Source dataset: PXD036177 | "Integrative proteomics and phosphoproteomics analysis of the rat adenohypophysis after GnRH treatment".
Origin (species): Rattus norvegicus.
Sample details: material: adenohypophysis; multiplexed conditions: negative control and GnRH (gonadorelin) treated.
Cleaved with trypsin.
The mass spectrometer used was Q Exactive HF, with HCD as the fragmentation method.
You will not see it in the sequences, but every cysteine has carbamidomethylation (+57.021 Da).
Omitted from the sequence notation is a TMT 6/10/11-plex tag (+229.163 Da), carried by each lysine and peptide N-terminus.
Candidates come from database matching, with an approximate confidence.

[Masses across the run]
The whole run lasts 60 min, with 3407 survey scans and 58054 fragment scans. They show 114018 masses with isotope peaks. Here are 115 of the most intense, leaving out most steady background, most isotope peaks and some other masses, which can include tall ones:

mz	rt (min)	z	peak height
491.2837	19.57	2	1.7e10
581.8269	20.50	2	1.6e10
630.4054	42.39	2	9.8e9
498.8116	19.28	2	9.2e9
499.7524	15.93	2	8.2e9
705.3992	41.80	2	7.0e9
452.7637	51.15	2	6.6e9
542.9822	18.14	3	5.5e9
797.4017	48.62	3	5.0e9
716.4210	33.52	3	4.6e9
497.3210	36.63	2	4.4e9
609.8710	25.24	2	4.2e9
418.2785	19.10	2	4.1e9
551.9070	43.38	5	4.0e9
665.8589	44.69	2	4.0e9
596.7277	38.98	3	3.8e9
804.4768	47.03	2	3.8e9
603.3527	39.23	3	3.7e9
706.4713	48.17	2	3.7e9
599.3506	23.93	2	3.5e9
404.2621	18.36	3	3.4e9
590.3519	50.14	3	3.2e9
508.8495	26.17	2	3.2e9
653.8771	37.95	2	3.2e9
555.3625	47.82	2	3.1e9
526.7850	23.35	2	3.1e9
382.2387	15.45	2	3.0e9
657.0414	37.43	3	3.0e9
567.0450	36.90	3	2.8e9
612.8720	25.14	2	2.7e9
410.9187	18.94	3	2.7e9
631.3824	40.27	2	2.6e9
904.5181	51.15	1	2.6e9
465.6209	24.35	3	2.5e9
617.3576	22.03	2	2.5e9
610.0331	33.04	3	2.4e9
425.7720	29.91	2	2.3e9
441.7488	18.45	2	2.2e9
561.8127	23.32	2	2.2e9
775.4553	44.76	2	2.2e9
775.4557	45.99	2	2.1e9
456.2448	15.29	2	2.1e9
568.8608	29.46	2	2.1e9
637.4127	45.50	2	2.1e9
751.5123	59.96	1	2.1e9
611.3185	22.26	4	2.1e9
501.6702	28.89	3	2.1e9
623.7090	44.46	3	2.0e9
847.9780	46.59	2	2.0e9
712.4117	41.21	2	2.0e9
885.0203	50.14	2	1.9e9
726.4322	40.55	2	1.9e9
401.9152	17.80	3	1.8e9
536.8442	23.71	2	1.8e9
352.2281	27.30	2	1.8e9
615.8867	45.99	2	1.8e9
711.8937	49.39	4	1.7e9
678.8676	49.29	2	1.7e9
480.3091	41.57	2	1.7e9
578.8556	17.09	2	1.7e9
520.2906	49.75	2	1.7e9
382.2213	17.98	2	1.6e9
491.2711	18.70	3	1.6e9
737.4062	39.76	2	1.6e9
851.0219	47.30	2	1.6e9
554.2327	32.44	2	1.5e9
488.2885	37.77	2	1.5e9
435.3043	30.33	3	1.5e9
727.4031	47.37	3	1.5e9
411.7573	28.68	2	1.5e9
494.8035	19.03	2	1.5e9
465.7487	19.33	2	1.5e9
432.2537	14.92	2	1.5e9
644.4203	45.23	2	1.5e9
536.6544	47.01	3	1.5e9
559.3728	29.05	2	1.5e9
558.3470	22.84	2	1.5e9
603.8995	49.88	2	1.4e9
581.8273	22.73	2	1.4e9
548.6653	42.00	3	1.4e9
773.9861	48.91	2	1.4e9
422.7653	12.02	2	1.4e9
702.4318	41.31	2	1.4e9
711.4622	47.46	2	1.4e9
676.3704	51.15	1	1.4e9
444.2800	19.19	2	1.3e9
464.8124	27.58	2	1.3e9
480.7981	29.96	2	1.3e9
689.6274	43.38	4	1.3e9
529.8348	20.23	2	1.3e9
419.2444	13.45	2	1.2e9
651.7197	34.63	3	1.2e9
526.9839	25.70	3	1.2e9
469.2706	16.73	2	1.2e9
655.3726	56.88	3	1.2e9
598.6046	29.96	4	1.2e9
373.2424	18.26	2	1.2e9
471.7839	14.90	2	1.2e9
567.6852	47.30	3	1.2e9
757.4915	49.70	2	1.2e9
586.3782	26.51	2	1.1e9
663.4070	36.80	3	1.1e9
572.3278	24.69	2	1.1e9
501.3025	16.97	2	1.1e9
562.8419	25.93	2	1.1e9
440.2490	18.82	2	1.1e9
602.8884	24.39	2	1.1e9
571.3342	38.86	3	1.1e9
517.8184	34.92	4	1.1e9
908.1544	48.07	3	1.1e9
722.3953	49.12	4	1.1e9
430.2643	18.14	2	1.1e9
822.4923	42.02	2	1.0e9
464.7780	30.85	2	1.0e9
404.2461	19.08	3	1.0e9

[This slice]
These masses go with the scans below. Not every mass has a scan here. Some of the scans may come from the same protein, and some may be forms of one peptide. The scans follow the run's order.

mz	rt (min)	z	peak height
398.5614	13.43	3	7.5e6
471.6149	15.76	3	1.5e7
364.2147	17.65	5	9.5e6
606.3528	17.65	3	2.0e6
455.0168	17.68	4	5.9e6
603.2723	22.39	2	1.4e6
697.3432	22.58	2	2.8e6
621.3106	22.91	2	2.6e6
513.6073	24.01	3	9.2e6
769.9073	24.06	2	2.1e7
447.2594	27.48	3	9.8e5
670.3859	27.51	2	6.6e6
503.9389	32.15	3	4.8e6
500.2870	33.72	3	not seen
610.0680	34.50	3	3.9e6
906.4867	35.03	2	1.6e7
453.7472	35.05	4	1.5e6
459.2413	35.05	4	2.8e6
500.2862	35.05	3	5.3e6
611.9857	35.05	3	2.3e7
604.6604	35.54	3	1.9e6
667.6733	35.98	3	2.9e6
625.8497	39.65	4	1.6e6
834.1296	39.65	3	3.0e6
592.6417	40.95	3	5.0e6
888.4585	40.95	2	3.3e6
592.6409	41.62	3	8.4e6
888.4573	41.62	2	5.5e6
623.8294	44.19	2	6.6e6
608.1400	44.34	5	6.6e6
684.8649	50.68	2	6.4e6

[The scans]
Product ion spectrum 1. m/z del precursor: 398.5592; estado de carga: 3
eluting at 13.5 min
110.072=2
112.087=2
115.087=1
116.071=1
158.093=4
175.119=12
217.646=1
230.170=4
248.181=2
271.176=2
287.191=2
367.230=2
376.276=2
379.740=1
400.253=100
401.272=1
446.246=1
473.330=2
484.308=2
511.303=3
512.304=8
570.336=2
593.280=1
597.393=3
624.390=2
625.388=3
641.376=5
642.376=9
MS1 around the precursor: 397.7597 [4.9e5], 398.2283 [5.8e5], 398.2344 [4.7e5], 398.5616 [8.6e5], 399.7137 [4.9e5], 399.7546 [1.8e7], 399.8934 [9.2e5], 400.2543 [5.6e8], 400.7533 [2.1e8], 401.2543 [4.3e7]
Match: TDM(+15.99)AGPK (confidence 90%)
Explained peaks: {"376.276": "y1", "473.330": "y2", "446.246": "b2", "593.280": "b3", "230.170": "cleaved tag"}

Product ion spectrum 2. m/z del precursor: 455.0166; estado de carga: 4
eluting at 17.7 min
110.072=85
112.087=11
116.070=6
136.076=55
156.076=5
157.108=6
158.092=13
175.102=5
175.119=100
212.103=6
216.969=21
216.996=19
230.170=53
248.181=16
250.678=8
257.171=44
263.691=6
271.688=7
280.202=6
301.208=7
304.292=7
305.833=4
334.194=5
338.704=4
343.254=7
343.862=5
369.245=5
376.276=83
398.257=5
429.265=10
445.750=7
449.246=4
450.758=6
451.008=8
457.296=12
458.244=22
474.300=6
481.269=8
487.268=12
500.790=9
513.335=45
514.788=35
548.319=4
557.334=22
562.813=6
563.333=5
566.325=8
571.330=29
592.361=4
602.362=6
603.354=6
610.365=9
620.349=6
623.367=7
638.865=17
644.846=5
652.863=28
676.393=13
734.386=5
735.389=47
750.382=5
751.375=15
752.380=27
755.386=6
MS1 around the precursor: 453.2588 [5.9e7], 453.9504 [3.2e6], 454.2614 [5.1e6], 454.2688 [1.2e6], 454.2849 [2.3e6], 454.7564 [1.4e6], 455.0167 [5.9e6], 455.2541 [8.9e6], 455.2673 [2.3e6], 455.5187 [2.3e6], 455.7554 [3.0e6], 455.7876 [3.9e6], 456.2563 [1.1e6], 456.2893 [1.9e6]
Match: RRDEELIYHK (confidence 99%)
Explained peaks: {"376.276": "y1", "513.335": "y2", "257.171": "y2 2+", "676.393": "y3", "338.704": "y3 2+", "271.688": "b2 2+", "458.244": "b5 2+", "305.833": "b5 3+", "514.788": "b6 2+", "571.330": "b7 2+", "652.863": "b8 2+", "481.269": "b9 3+", "449.246": "b5-H2O 2+", "562.813": "b7-NH3 2+", "450.758": "precursor-NH3 4+", "110.072": "Imm-H", "112.087": "Imm-R-NH3", "136.076": "Imm-Y", "230.170": "cleaved tag", "451.008": "precursor-NH3 4+ iso1"}

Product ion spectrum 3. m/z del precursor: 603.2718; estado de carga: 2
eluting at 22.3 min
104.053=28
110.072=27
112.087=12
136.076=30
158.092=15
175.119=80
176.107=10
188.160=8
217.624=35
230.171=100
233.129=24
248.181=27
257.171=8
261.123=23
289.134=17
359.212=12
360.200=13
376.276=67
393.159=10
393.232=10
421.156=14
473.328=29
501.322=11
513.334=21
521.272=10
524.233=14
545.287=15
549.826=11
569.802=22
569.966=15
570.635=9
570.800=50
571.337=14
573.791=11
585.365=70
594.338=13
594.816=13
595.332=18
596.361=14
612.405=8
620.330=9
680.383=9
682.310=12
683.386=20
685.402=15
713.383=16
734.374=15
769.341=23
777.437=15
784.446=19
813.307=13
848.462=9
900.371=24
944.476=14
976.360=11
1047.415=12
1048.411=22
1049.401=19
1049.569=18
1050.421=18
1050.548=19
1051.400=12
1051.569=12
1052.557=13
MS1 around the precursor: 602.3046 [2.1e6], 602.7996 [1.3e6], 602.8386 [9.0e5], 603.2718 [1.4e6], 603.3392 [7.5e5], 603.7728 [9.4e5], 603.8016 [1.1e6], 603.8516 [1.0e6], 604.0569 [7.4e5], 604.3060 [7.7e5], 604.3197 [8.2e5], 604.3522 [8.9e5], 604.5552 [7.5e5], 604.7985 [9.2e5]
Match: YCESMMR (confidence 98%)
Explained peaks: {"175.119": "y1", "524.233": "y4", "813.307": "y6", "393.232": "b1", "682.310": "b3", "769.341": "b4", "158.092": "y1-NH3", "289.134": "y2-NH3", "104.053": "Imm-M", "112.087": "Imm-R-NH3", "136.076": "Imm-Y", "230.171": "cleaved tag"}

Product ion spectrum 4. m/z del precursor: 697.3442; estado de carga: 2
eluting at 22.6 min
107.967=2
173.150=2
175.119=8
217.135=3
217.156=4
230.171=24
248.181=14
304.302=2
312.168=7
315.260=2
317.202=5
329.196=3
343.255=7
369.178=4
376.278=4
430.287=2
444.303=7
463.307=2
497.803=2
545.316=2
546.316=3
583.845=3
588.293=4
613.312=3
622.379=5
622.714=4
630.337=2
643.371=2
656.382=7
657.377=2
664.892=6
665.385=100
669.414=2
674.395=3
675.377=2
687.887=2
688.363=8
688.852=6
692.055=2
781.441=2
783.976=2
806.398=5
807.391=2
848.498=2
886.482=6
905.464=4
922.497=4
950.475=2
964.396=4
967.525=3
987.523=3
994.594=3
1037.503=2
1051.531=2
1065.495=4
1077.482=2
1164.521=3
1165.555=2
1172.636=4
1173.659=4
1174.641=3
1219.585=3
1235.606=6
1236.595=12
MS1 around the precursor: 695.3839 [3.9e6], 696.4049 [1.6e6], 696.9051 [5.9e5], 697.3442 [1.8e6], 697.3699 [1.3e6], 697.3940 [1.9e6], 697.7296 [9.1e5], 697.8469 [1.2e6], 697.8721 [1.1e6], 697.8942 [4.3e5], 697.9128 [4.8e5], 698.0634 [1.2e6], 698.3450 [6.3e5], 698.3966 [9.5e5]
Match: SLSCEVCPGR (confidence 90%)
Explained peaks: {"175.119": "y1", "329.196": "y3", "588.293": "y5", "964.396": "y8", "1077.482": "y9", "317.202": "b1", "430.287": "b2", "806.398": "b5", "905.464": "b6", "1065.495": "b7", "1219.585": "b9", "312.168": "y3-NH3", "1037.503": "a7", "230.171": "cleaved tag"}

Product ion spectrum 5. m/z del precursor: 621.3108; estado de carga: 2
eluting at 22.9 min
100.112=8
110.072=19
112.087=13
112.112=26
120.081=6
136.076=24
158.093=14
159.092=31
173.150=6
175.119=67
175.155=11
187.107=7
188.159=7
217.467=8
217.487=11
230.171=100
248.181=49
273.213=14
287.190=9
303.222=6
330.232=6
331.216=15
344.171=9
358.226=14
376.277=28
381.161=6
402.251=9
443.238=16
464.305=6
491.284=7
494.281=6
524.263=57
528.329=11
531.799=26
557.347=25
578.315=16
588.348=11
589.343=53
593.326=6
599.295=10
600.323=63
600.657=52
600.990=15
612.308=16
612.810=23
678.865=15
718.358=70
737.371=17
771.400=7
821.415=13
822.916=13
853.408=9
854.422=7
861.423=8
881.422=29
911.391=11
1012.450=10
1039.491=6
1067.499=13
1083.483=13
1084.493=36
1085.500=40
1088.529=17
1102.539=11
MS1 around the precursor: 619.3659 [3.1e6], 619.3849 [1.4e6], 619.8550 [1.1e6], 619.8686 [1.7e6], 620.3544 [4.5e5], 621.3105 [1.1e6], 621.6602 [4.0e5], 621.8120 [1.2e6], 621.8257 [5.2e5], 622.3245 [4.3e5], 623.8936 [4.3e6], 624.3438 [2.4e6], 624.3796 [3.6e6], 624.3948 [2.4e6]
Match: TASGGDYWR (confidence 98%)
Explained peaks: {"175.119": "y1", "524.263": "y3", "911.391": "y8", "331.216": "b1", "402.251": "b2", "718.358": "b6", "881.422": "b7", "1067.499": "b8", "158.093": "y1-NH3", "344.171": "y2-NH3", "303.222": "a1", "612.308": "precursor-H2O 2+", "112.087": "Imm-R-NH3", "136.076": "Imm-Y", "159.092": "Imm-W", "230.171": "cleaved tag", "612.810": "precursor-H2O 2+ iso1"}

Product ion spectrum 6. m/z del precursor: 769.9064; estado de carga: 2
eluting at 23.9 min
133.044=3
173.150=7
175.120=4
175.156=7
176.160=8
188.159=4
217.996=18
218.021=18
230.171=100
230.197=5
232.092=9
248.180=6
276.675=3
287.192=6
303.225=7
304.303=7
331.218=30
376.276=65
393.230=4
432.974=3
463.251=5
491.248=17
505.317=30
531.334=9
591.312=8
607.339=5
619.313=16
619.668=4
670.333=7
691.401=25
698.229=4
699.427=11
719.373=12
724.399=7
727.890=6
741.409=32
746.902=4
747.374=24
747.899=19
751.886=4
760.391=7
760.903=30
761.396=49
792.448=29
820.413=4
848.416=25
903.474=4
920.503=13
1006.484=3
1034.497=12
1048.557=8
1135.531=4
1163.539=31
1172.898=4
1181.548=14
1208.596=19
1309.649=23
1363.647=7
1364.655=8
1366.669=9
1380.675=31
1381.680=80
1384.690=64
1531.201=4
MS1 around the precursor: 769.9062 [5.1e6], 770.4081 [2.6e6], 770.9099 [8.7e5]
Match: TCQQTWEK (confidence 99%)
Explained peaks: {"376.276": "y1", "505.317": "y2", "691.401": "y3", "792.448": "y4", "920.503": "y5", "1048.557": "y6", "1208.596": "y7", "331.218": "b1", "491.248": "b2", "619.313": "b3", "747.374": "b4", "848.416": "b5", "1034.497": "b6", "1163.539": "b7", "903.474": "y5-NH3", "303.225": "a1", "463.251": "a2", "591.312": "a3", "719.373": "a4", "760.903": "precursor-H2O 2+", "761.396": "precursor-NH3 2+", "133.044": "Imm-C(cam)", "230.171": "cleaved tag"}

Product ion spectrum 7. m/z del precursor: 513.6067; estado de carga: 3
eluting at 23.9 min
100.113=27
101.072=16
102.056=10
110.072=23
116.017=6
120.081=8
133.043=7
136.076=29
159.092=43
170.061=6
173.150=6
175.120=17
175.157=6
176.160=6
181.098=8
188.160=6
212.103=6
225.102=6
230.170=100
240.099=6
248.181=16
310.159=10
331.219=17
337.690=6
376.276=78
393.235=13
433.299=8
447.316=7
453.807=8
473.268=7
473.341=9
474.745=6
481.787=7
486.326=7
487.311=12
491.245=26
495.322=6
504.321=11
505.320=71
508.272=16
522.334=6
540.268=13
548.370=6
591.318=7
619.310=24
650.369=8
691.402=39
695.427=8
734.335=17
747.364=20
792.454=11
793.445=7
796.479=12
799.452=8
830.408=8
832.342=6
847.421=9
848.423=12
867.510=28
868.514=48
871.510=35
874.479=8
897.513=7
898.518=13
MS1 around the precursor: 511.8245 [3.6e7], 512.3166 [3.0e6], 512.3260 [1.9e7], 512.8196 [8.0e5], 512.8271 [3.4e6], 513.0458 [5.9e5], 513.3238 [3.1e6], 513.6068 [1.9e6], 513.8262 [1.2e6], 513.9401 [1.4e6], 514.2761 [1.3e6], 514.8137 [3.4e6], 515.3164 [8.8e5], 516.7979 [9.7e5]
Same neutral mass as scan 6, at another charge and at about the same time. Shared peaks include that scan's b2, b3, b4, b5, y1, y2, y3 and y4.
Match: TCQQTWEK (confidence 99%)
Explained peaks: {"376.276": "y1", "505.320": "y2", "691.402": "y3", "792.454": "y4", "331.219": "b1", "491.245": "b2", "619.310": "b3", "747.364": "b4", "848.423": "b5", "487.311": "y2-H2O", "337.690": "y3-NH3 2+", "830.408": "b5-H2O", "591.318": "a3", "101.072": "Imm-Q", "102.056": "Imm-E", "133.043": "Imm-C(cam)", "159.092": "Imm-W", "230.170": "cleaved tag"}

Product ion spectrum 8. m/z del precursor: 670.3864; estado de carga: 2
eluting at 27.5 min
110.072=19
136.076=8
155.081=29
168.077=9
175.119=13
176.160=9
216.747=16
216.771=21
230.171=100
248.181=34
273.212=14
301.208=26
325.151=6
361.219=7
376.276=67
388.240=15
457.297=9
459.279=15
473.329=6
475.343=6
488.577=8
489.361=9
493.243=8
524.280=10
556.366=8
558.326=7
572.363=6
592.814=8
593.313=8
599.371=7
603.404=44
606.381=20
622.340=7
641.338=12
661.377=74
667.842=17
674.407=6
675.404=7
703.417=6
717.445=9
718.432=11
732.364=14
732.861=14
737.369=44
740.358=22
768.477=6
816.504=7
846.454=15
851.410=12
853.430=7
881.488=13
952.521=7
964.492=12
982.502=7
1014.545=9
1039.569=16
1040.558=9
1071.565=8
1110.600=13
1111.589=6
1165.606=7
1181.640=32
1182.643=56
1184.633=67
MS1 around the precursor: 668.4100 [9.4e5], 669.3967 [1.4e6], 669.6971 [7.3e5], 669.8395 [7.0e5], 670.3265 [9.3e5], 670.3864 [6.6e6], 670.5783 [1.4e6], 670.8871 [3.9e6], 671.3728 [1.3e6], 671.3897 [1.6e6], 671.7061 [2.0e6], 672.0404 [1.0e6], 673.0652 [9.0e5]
Match: ASAYN(+0.98)NLK (confidence 99%)
Explained peaks: {"376.276": "y1", "489.361": "y2", "603.404": "y3", "718.432": "y4", "881.488": "y5", "1039.569": "y7", "301.208": "b1", "388.240": "b2", "459.279": "b3", "622.340": "b4", "737.369": "b5", "851.410": "b6", "964.492": "b7", "273.212": "a1", "661.377": "precursor-H2O 2+", "136.076": "Imm-Y", "230.171": "cleaved tag"}

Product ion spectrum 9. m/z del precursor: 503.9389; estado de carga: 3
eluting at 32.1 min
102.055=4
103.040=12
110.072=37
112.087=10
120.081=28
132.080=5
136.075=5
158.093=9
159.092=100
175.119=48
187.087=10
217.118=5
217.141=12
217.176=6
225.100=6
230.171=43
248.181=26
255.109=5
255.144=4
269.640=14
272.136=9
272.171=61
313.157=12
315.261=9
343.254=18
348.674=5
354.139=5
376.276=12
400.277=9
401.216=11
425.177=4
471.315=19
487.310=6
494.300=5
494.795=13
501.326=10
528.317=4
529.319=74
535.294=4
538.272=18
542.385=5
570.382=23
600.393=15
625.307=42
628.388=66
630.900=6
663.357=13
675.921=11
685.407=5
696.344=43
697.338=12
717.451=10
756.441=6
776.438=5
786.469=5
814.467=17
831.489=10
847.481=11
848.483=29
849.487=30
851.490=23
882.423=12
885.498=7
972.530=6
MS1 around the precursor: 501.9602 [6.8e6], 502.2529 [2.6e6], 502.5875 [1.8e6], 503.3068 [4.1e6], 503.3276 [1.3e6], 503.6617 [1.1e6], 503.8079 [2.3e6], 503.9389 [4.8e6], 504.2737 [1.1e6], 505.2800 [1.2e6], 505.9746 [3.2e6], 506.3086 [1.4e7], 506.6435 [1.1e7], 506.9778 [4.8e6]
Match: IGEVWASHEPR (confidence 99%)
Explained peaks: {"175.119": "y1", "272.171": "y2", "401.216": "y3", "538.272": "y4", "269.640": "y4 2+", "625.307": "y5", "313.157": "y5 2+", "696.344": "y6", "348.674": "y6 2+", "882.423": "y7", "343.254": "b1", "400.277": "b2", "529.319": "b3", "628.388": "b4", "814.467": "b5", "885.498": "b6", "972.530": "b7", "158.093": "y1-NH3", "255.144": "y2-NH3", "315.261": "a1", "501.326": "a3", "600.393": "a4", "786.469": "a5", "225.100": "SH internal", "354.139": "SHE internal", "425.177": "ASHE internal", "102.055": "Imm-E", "110.072": "Imm-H", "112.087": "Imm-R-NH3", "159.092": "Imm-W", "230.171": "cleaved tag"}

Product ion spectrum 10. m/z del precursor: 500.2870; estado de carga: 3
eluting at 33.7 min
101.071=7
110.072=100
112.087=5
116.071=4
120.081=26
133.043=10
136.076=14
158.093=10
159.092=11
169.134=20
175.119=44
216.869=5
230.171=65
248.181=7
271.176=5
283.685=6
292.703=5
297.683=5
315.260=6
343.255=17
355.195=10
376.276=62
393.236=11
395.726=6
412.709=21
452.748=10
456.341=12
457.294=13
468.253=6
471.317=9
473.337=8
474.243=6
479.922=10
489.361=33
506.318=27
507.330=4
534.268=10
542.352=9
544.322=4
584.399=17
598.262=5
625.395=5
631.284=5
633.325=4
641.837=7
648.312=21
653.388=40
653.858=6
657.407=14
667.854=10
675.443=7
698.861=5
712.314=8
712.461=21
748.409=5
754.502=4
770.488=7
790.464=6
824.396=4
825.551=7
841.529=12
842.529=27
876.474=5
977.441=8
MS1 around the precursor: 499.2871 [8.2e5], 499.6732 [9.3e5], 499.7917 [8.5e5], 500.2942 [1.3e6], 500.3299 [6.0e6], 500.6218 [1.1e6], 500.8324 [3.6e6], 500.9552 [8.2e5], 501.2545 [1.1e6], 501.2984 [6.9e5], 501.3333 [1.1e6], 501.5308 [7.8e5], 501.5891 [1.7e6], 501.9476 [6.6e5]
Match: LNHN(+0.98)DWIK (confidence 98%)
Explained peaks: {"376.276": "y1", "489.361": "y2", "675.443": "y3", "790.464": "y4", "343.255": "b1", "457.294": "b2", "297.683": "b3 2+", "355.195": "b4 2+", "412.709": "b5 2+", "315.260": "a1", "110.072": "Imm-H", "159.092": "Imm-W", "230.171": "cleaved tag"}

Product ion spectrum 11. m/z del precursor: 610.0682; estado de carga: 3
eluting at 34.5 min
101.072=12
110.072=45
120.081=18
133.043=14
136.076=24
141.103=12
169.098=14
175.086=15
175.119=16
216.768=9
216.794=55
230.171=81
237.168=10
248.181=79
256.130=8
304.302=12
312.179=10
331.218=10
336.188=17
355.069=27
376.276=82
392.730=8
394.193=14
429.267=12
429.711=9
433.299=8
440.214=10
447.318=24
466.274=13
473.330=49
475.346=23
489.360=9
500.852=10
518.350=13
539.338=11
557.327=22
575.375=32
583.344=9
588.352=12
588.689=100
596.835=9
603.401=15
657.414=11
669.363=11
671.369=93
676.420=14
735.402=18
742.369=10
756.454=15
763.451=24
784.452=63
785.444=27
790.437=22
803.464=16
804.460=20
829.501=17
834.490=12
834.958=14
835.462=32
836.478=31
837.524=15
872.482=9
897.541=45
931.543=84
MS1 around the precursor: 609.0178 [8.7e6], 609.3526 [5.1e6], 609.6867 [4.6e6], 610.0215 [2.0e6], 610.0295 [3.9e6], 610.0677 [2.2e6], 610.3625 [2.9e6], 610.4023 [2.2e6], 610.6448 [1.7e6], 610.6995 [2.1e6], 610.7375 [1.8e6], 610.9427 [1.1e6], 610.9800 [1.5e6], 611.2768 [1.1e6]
Match: TIVVKPEGVAK (confidence 90%)
Explained peaks: {"376.276": "y1", "447.318": "y2", "603.401": "y4", "829.501": "y6", "331.218": "b1", "230.171": "cleaved tag"}
Probable co-eluting peptide: GAAQNIIPASTGAAK/3 at m/z 610.03, with b3 429.267, y3 518.350, b4 557.327, y4 575.375, b5 671.369, y5 676.420, y6 763.451, b6 784.452, y7 834.490, b7 897.541, y8 931.543

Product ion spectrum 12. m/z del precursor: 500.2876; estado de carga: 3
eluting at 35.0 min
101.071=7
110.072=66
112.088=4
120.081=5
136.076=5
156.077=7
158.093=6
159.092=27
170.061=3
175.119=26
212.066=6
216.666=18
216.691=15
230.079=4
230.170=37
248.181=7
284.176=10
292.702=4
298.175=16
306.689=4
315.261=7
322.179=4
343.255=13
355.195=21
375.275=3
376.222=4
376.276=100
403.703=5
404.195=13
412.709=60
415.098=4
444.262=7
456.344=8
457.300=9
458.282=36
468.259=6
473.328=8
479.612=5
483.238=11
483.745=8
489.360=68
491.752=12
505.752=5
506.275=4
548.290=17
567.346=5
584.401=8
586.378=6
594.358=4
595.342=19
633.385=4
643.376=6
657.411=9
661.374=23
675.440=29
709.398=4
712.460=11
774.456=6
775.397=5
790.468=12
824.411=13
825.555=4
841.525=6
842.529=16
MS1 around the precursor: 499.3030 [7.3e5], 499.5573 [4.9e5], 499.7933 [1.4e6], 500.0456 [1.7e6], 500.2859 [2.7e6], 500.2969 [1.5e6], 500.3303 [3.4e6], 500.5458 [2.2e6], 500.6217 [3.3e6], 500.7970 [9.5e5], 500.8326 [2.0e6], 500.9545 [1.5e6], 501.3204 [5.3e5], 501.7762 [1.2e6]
The same precursor as scan 10. A modification may sit on another residue here, which would move the fragments between the two sites. Shared peaks include that scan's b1, b4 2+, b5 2+, y1, y2, y3 and y4.
Match: LN(+0.98)HNDWIK (confidence 99%)
Explained peaks: {"376.276": "y1", "489.360": "y2", "675.440": "y3", "790.468": "y4", "343.255": "b1", "458.282": "b2", "595.342": "b3", "298.175": "b3 2+", "355.195": "b4 2+", "824.411": "b5", "412.709": "b5 2+", "505.752": "b6 2+", "403.703": "b5-H2O 2+", "404.195": "b5-NH3 2+", "315.261": "a1", "567.346": "a3", "230.079": "ND internal", "110.072": "Imm-H", "159.092": "Imm-W", "230.170": "cleaved tag"}

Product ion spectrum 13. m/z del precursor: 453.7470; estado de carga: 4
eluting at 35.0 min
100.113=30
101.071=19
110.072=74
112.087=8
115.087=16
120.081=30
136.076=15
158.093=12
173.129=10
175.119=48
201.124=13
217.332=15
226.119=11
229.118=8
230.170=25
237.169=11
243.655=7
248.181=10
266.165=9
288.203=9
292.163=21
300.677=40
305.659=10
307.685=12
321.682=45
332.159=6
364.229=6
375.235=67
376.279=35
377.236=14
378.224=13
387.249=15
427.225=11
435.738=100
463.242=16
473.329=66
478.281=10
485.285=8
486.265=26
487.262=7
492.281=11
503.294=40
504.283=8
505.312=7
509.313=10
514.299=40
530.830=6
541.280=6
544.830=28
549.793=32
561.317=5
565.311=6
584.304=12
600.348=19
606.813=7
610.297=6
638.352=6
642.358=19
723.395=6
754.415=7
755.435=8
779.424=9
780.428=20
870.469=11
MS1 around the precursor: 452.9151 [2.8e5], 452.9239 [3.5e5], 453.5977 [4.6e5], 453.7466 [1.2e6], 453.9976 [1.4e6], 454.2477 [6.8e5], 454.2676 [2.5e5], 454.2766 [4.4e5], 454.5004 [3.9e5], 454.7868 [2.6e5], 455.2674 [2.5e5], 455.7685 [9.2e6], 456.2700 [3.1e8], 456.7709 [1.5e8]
Match: FHQLDIDNPQSIR (confidence 99%)
Explained peaks: {"175.119": "y1", "288.203": "y2", "375.235": "y3", "503.294": "y4", "600.348": "y5", "300.677": "y5 2+", "377.236": "b1", "514.299": "b2", "642.358": "b3", "321.682": "b3 2+", "755.435": "b4", "378.224": "b4 2+", "870.469": "b5", "435.738": "b5 2+", "492.281": "b6 2+", "549.793": "b7 2+", "606.813": "b8 2+", "158.093": "y1-NH3", "485.285": "y4-H2O", "486.265": "y4-NH3", "292.163": "y5-NH3 2+", "463.242": "y8-NH3 2+", "427.225": "b5-NH3 2+", "541.280": "b7-NH3 2+", "173.129": "SI-CO internal", "201.124": "SI internal", "226.119": "PQ internal", "229.118": "LD internal", "101.071": "Imm-Q", "110.072": "Imm-H", "112.087": "Imm-R-NH3", "120.081": "Imm-F", "230.170": "cleaved tag"}

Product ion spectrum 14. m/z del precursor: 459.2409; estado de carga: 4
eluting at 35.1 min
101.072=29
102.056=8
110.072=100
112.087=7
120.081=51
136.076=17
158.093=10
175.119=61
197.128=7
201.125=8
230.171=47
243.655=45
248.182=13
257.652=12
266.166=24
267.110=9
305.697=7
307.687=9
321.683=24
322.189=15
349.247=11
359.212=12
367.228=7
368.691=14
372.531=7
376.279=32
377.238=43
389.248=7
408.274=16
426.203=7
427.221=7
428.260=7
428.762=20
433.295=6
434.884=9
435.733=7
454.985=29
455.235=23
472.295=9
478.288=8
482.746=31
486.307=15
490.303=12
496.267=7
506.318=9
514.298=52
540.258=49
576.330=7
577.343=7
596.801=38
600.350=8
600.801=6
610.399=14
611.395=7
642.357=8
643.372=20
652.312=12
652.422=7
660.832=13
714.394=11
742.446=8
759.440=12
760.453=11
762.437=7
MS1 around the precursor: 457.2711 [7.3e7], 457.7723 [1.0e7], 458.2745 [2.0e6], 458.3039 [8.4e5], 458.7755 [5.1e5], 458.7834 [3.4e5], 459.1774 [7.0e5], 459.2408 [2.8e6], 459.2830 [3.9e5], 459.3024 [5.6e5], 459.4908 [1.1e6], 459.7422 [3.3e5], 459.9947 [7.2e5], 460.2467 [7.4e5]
Compared with scan 13, the neutral mass is about 21.98 Da heavier. Recurring here: scan 13's b1, b2, b3, b3 2+, b5 2+, y1 and y5.
Match: FHQLDIDNPQSIR and a sodium ion in place of a proton (+21.982 Da), position not fixed by the fragments (confidence 90%)
Explained peaks: {"175.119": "y1", "600.350": "y5", "714.394": "y6", "426.203": "y7 2+", "482.746": "y8 2+", "540.258": "y9 2+", "596.801": "y10 2+", "660.832": "y11 2+", "377.238": "b1", "514.298": "b2", "257.652": "b2 2+", "642.357": "b3", "321.683": "b3 2+", "435.733": "b5 2+", "158.093": "y1-NH3", "652.312": "y11-NH3 2+", "427.221": "b5-NH3 2+", "349.247": "a1", "486.307": "a2", "454.985": "precursor-NH3 4+", "201.125": "SI internal", "101.072": "Imm-Q", "110.072": "Imm-H", "112.087": "Imm-R-NH3", "120.081": "Imm-F", "230.171": "cleaved tag", "455.235": "precursor-NH3 4+ iso1"}

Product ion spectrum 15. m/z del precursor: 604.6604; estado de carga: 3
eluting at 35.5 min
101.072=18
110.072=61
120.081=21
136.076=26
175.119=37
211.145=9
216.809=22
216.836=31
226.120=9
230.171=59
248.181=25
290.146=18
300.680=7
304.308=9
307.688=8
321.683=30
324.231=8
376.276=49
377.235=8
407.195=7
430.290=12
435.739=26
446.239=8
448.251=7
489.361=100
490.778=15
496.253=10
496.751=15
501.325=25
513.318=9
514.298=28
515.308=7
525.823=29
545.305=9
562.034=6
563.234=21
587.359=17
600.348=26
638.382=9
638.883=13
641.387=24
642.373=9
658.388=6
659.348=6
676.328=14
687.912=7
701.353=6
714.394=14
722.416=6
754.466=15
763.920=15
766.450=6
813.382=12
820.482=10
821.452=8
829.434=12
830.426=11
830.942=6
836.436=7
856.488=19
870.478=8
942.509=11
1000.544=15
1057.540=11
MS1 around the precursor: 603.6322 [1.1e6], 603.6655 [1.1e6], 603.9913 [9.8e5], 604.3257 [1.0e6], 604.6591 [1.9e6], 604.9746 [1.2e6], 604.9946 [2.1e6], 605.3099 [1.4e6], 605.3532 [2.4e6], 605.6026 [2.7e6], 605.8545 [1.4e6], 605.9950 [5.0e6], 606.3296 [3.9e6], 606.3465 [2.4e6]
The same neutral mass as scan 13, at another charge and at about the same time. Shared peaks include scan 13's b1, b2, b3 2+, b5, b5 2+, y1, y5 and y5 2+.
Match: FHQLDIDNPQSIR (confidence 99%)
Explained peaks: {"175.119": "y1", "600.348": "y5", "300.680": "y5 2+", "714.394": "y6", "942.509": "y8", "1057.540": "y9", "377.235": "b1", "514.298": "b2", "321.683": "b3 2+", "870.478": "b5", "435.739": "b5 2+", "101.072": "Imm-Q", "110.072": "Imm-H", "120.081": "Imm-F", "230.171": "cleaved tag"}
Probable co-eluting peptide: VTPNLMDHLCGNGR/3 at m/z 604.97, with b2 430.290, y5 563.234, b4 641.387, b5 754.466, y7 813.382, b7 1000.544

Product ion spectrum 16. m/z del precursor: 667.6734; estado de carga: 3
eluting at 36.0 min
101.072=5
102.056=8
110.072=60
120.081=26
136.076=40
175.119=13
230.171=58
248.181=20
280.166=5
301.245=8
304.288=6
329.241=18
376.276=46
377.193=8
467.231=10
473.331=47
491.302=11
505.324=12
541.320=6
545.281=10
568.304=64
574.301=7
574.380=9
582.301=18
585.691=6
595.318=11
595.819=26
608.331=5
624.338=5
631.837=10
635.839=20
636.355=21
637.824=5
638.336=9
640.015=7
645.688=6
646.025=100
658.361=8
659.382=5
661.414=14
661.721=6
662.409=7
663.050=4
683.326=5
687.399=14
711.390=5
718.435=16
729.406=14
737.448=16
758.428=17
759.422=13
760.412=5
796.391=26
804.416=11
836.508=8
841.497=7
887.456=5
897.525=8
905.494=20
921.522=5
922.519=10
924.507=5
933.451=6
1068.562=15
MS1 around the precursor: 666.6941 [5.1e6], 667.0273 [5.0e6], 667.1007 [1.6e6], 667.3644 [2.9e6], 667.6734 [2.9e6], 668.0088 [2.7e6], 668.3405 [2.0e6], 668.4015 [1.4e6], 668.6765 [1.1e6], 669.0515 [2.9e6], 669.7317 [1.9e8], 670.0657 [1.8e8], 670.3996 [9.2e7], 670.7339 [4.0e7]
Match: ESQLAFYHCMEK (confidence 99%)
Explained peaks: {"376.276": "y1", "505.324": "y2", "636.355": "y3", "796.391": "y4", "933.451": "y5", "467.231": "y5 2+", "574.301": "b3", "687.399": "b4", "758.428": "b5", "905.494": "b6", "1068.562": "b7", "683.326": "b9 2+", "101.072": "Imm-Q", "102.056": "Imm-E", "110.072": "Imm-H", "120.081": "Imm-F", "136.076": "Imm-Y", "230.171": "cleaved tag"}

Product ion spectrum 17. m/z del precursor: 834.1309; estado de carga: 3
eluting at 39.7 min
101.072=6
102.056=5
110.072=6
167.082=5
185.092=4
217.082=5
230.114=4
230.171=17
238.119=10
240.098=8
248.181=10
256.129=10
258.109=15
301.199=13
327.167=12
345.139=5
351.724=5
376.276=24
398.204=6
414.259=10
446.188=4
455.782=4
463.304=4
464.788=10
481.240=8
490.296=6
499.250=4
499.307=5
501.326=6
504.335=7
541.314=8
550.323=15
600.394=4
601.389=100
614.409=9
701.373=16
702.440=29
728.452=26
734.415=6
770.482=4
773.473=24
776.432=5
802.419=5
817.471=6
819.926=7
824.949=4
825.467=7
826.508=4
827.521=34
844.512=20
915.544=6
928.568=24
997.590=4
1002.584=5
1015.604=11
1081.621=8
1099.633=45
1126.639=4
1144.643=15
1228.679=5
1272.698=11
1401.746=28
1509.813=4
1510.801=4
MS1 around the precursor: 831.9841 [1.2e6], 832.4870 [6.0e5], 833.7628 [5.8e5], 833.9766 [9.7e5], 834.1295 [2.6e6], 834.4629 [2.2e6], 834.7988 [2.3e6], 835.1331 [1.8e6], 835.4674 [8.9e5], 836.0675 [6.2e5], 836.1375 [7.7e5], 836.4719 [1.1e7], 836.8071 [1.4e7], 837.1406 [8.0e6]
Match: ALSLNVTSEQEPSAAATPQK (confidence 99%)
Explained peaks: {"376.276": "y1", "504.335": "y2", "601.389": "y3", "301.199": "y3 2+", "702.440": "y4", "351.724": "y4 2+", "773.473": "y5", "844.512": "y6", "915.544": "y7", "1002.584": "y8", "1099.633": "y9", "550.323": "y9 2+", "1228.679": "y10", "501.326": "b3", "614.409": "b4", "728.452": "b5", "827.521": "b6", "928.568": "b7", "1015.604": "b8", "1144.643": "b9", "1272.698": "b10", "1401.746": "b11", "826.508": "y6-H2O", "1081.621": "y9-H2O", "541.314": "y9-H2O 2+", "997.590": "b8-H2O", "1126.639": "b9-H2O", "167.082": "PS-H2O internal", "185.092": "PS internal", "217.082": "SE internal", "230.114": "SAA internal", "238.119": "PSA-H2O internal", "240.098": "EQ-H2O internal", "256.129": "PSA internal", "258.109": "EQ internal", "327.167": "TPQ internal", "345.139": "SEQ internal", "398.204": "ATPQ internal", "446.188": "TSEQ internal", "499.250": "PSAAAT internal", "101.072": "Imm-Q", "102.056": "Imm-E", "230.171": "cleaved tag"}

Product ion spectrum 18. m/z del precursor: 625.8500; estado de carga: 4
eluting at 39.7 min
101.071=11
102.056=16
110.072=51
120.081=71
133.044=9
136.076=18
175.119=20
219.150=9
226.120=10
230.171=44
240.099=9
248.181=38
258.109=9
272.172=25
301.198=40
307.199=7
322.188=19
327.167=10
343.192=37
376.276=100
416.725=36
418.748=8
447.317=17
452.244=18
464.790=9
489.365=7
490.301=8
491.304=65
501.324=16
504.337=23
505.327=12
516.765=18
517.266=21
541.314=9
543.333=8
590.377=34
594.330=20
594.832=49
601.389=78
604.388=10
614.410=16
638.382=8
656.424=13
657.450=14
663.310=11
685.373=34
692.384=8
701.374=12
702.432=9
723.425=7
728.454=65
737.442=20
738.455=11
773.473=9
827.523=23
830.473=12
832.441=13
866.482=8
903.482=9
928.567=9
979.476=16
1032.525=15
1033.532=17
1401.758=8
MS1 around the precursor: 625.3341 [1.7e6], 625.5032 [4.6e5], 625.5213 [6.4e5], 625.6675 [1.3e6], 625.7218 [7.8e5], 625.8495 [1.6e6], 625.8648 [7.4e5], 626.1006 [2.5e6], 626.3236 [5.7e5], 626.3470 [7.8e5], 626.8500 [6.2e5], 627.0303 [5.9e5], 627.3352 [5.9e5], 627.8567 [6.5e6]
The same neutral mass as scan 17, at another charge and at about the same time. Shared peaks include that scan's b7, b11, y1, y2, y3, y3 2+, y4 and y5.
Match: ALSLNVTSEQEPSAAATPQK (confidence 99%)
Explained peaks: {"376.276": "y1", "504.337": "y2", "601.389": "y3", "301.198": "y3 2+", "702.432": "y4", "773.473": "y5", "501.324": "b3", "614.410": "b4", "728.454": "b5", "827.523": "b6", "928.567": "b7", "1401.758": "b11", "541.314": "y9-H2O 2+", "327.167": "TPQ internal", "101.071": "Imm-Q", "102.056": "Imm-E", "230.171": "cleaved tag"}

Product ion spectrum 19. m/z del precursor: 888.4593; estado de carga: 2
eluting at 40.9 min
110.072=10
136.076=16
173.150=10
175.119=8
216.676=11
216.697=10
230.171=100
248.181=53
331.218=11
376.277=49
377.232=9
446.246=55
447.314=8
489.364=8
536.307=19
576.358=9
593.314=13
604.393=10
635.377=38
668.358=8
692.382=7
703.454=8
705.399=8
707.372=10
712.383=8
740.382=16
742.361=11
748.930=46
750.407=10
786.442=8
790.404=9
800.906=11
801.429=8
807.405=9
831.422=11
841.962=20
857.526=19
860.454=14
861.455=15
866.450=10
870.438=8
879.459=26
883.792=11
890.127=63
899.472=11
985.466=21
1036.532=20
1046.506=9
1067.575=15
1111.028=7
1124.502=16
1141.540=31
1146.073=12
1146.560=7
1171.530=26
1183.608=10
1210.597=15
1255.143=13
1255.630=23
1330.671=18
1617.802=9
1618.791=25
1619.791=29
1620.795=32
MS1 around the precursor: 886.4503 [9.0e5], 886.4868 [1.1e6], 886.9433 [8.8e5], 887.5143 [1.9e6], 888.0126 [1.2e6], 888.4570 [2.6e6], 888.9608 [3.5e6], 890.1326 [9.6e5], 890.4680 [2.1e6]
Match: TN(+0.98)FFGTQDVCK (confidence 99%)
Explained peaks: {"376.277": "y1", "536.307": "y2", "635.377": "y3", "750.407": "y4", "1036.532": "y7", "1183.608": "y8", "1330.671": "y9", "331.218": "b1", "446.246": "b2", "593.314": "b3", "740.382": "b4", "1141.540": "b8", "860.454": "y5-H2O", "1124.502": "b8-NH3", "712.383": "a4", "879.459": "precursor-H2O 2+", "230.171": "cleaved tag", "861.455": "y5-H2O iso1"}

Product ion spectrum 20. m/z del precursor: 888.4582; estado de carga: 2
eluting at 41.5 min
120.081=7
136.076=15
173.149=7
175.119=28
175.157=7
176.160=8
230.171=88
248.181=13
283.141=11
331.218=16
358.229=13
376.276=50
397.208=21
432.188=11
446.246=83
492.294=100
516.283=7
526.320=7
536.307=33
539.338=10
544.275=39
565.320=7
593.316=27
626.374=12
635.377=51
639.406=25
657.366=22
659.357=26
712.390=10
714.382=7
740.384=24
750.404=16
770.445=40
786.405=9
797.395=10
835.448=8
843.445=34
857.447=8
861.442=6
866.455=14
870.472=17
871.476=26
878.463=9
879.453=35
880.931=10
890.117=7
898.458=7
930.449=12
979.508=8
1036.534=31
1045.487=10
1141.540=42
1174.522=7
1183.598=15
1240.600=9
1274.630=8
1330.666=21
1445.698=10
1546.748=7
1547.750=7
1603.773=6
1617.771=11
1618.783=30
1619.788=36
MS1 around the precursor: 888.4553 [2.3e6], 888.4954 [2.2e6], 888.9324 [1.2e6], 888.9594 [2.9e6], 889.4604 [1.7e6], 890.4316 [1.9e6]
The same precursor as scan 19. Recurring here: that scan's b8, y1, y2, y3, y4, y7, y8 and y9.
Match: TN(+0.98)FFGTQDVCK (confidence 99%)
Explained peaks: {"376.276": "y1", "536.307": "y2", "635.377": "y3", "750.404": "y4", "878.463": "y5", "979.508": "y6", "1036.534": "y7", "1183.598": "y8", "1330.666": "y9", "1445.698": "y10", "331.218": "b1", "446.246": "b2", "593.316": "b3", "740.384": "b4", "898.458": "b6", "1141.540": "b8", "1240.600": "b9", "861.442": "y5-NH3", "565.320": "a3", "712.390": "a4", "879.453": "precursor-H2O 2+", "120.081": "Imm-F", "230.171": "cleaved tag"}

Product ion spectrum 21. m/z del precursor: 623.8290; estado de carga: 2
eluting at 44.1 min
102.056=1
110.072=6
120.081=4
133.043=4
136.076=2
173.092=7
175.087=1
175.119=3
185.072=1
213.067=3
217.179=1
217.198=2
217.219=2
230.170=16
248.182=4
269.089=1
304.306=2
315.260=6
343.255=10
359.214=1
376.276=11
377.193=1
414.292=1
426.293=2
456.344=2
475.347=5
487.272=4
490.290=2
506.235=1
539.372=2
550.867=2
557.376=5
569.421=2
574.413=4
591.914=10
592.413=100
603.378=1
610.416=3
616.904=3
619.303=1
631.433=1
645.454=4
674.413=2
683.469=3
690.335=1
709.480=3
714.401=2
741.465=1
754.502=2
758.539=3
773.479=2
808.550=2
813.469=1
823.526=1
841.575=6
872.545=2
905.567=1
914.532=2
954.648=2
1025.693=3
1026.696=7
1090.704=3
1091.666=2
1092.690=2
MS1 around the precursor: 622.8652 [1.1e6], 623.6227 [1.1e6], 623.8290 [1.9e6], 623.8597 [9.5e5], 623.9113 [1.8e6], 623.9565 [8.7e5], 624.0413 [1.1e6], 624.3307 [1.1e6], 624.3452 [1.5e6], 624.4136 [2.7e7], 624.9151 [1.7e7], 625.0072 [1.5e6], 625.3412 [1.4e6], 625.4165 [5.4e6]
Match: ILLNACCPG (confidence 85%)
Explained peaks: {"173.092": "y2", "343.255": "b1", "456.344": "b2", "569.421": "b3", "683.469": "b4", "754.502": "b5", "914.532": "b6", "315.260": "a1", "133.043": "Imm-C(cam)", "230.170": "cleaved tag"}

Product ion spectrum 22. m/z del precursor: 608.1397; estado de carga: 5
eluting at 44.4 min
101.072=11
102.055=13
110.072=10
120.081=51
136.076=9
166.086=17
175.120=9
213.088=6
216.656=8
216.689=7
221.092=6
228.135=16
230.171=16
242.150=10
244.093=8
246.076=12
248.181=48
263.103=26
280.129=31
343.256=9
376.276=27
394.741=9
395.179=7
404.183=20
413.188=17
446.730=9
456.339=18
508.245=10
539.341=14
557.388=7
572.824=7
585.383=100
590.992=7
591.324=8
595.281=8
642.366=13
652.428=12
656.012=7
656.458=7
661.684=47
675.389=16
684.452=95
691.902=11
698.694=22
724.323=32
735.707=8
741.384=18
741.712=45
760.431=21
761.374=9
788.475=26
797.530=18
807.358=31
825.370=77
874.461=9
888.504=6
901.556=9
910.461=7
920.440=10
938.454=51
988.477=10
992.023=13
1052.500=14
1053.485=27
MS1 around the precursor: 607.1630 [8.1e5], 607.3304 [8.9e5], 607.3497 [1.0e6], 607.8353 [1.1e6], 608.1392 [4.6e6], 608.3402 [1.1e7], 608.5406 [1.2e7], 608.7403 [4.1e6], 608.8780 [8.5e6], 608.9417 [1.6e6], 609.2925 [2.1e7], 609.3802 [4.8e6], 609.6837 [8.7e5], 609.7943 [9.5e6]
Match: unassigned

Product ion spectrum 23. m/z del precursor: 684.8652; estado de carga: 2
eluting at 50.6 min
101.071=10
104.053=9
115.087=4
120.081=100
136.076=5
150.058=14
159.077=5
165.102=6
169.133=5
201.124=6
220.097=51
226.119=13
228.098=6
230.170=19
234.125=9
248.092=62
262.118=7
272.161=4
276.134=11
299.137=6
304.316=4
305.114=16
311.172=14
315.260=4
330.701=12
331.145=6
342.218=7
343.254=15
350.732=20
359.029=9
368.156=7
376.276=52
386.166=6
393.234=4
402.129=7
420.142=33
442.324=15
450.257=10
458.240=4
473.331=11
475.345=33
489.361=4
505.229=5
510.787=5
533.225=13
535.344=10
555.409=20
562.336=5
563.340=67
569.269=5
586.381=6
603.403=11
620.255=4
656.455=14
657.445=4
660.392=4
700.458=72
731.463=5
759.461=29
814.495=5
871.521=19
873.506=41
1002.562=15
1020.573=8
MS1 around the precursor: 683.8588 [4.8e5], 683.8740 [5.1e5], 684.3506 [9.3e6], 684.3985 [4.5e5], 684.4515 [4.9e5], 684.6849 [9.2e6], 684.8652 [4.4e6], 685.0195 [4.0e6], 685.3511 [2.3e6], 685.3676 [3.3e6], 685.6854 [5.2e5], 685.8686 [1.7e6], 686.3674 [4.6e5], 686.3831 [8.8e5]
Match: YGLPVNFQAM (confidence 99%)
Explained peaks: {"150.058": "y1", "393.234": "b1", "450.257": "b2", "563.340": "b3", "660.392": "b4", "759.461": "b5", "873.506": "b6", "1020.573": "b7", "331.145": "y3-H2O", "1002.562": "b7-H2O", "535.344": "a3", "731.463": "a5", "311.172": "PVN internal", "458.240": "PVNF internal", "101.071": "Imm-Q", "104.053": "Imm-M", "120.081": "Imm-F", "136.076": "Imm-Y", "230.170": "cleaved tag"}

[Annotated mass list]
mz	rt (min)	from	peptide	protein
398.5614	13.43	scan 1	TDM(+15.99)AGPK	Cbr1
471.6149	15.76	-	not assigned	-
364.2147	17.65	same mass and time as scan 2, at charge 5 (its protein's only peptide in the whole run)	RRDEELIYHK	Ece1 (rests on one peptide)
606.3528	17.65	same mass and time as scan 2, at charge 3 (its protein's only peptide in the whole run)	RRDEELIYHK	Ece1 (rests on one peptide)
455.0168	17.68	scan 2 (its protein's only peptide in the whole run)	RRDEELIYHK	Ece1 (rests on one peptide)
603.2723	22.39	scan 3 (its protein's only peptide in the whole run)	YCESMMR	a variant or close relative of Ang2 (rests on one peptide)
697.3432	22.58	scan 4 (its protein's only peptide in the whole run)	SLSCEVCPGR	Flcn (rests on one peptide)
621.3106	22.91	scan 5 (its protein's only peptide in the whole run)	TASGGDYWR	Aebp1 (rests on one peptide)
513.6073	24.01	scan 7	TCQQTWEK	Atp6v1c1
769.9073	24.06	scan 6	TCQQTWEK	Atp6v1c1
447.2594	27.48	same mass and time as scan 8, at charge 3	ASAYN(+0.98)NLK	Atp6v1c1
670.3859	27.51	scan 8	ASAYN(+0.98)NLK	Atp6v1c1
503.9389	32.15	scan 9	IGEVWASHEPR	Ahctf1
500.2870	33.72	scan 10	LNHN(+0.98)DWIK	Atp6v1c1
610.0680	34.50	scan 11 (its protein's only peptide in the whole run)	TIVVKPEGVAK	Cd109 (rests on one peptide)
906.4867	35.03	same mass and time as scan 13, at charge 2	FHQLDIDNPQSIR	Cbr1 (or a close relative)
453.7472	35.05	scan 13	FHQLDIDNPQSIR	Cbr1 (or a close relative)
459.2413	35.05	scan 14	FHQLDIDNPQSIR with a sodium ion in place of a proton (+21.982 Da) (unlocalised)	Cbr1 (or a close relative)
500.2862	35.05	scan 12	LN(+0.98)HNDWIK	Atp6v1c1
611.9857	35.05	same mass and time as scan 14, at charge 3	FHQLDIDNPQSIR, carrying a sodium ion in place of a proton (+21.982 Da) at an undetermined site	Cbr1 (or a close relative)
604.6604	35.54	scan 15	FHQLDIDNPQSIR	Cbr1 (or a close relative)
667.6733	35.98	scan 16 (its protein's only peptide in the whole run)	ESQLAFYHCMEK	Spen (rests on one peptide)
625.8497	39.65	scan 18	ALSLNVTSEQEPSAAATPQK	Ahctf1
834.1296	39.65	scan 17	ALSLNVTSEQEPSAAATPQK	Ahctf1
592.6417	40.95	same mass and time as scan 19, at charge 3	TN(+0.98)FFGTQDVCK	Cbr1
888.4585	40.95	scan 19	TN(+0.98)FFGTQDVCK	Cbr1
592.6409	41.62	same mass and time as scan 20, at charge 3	TN(+0.98)FFGTQDVCK	Cbr1
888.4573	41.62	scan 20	TN(+0.98)FFGTQDVCK	Cbr1
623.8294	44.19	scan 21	ILLNACCPG	Cbr1 (or a close relative)
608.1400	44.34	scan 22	not assigned	-
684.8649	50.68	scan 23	YGLPVNFQAM	Atp6v1c1

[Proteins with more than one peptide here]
- Scans 1, 13, 14, 15, 19, 20 and 21: 4 peptides of Carbonyl reductase [NADPH] 1 (Cbr1, P47727). These scans cover residues 59-71, 113-123, 221-229 and 233-239 of its 277 residues. 2 of the peptides could also come from a close relative.
- Scans 6, 7, 8, 10, 12 and 23: 4 peptides of V-type proton ATPase subunit C 1 (Atp6v1c1, Q5FVI6). These scans cover residues 14-21, 140-147, 192-199 and 310-319 of its 382 residues.
- Scans 9, 17 and 18: 2 peptides of AT hook containing transcription factor 1 (Ahctf1, A0A0G2K160). These scans cover residues 1134-1144 and 1814-1833 of its 2312 residues.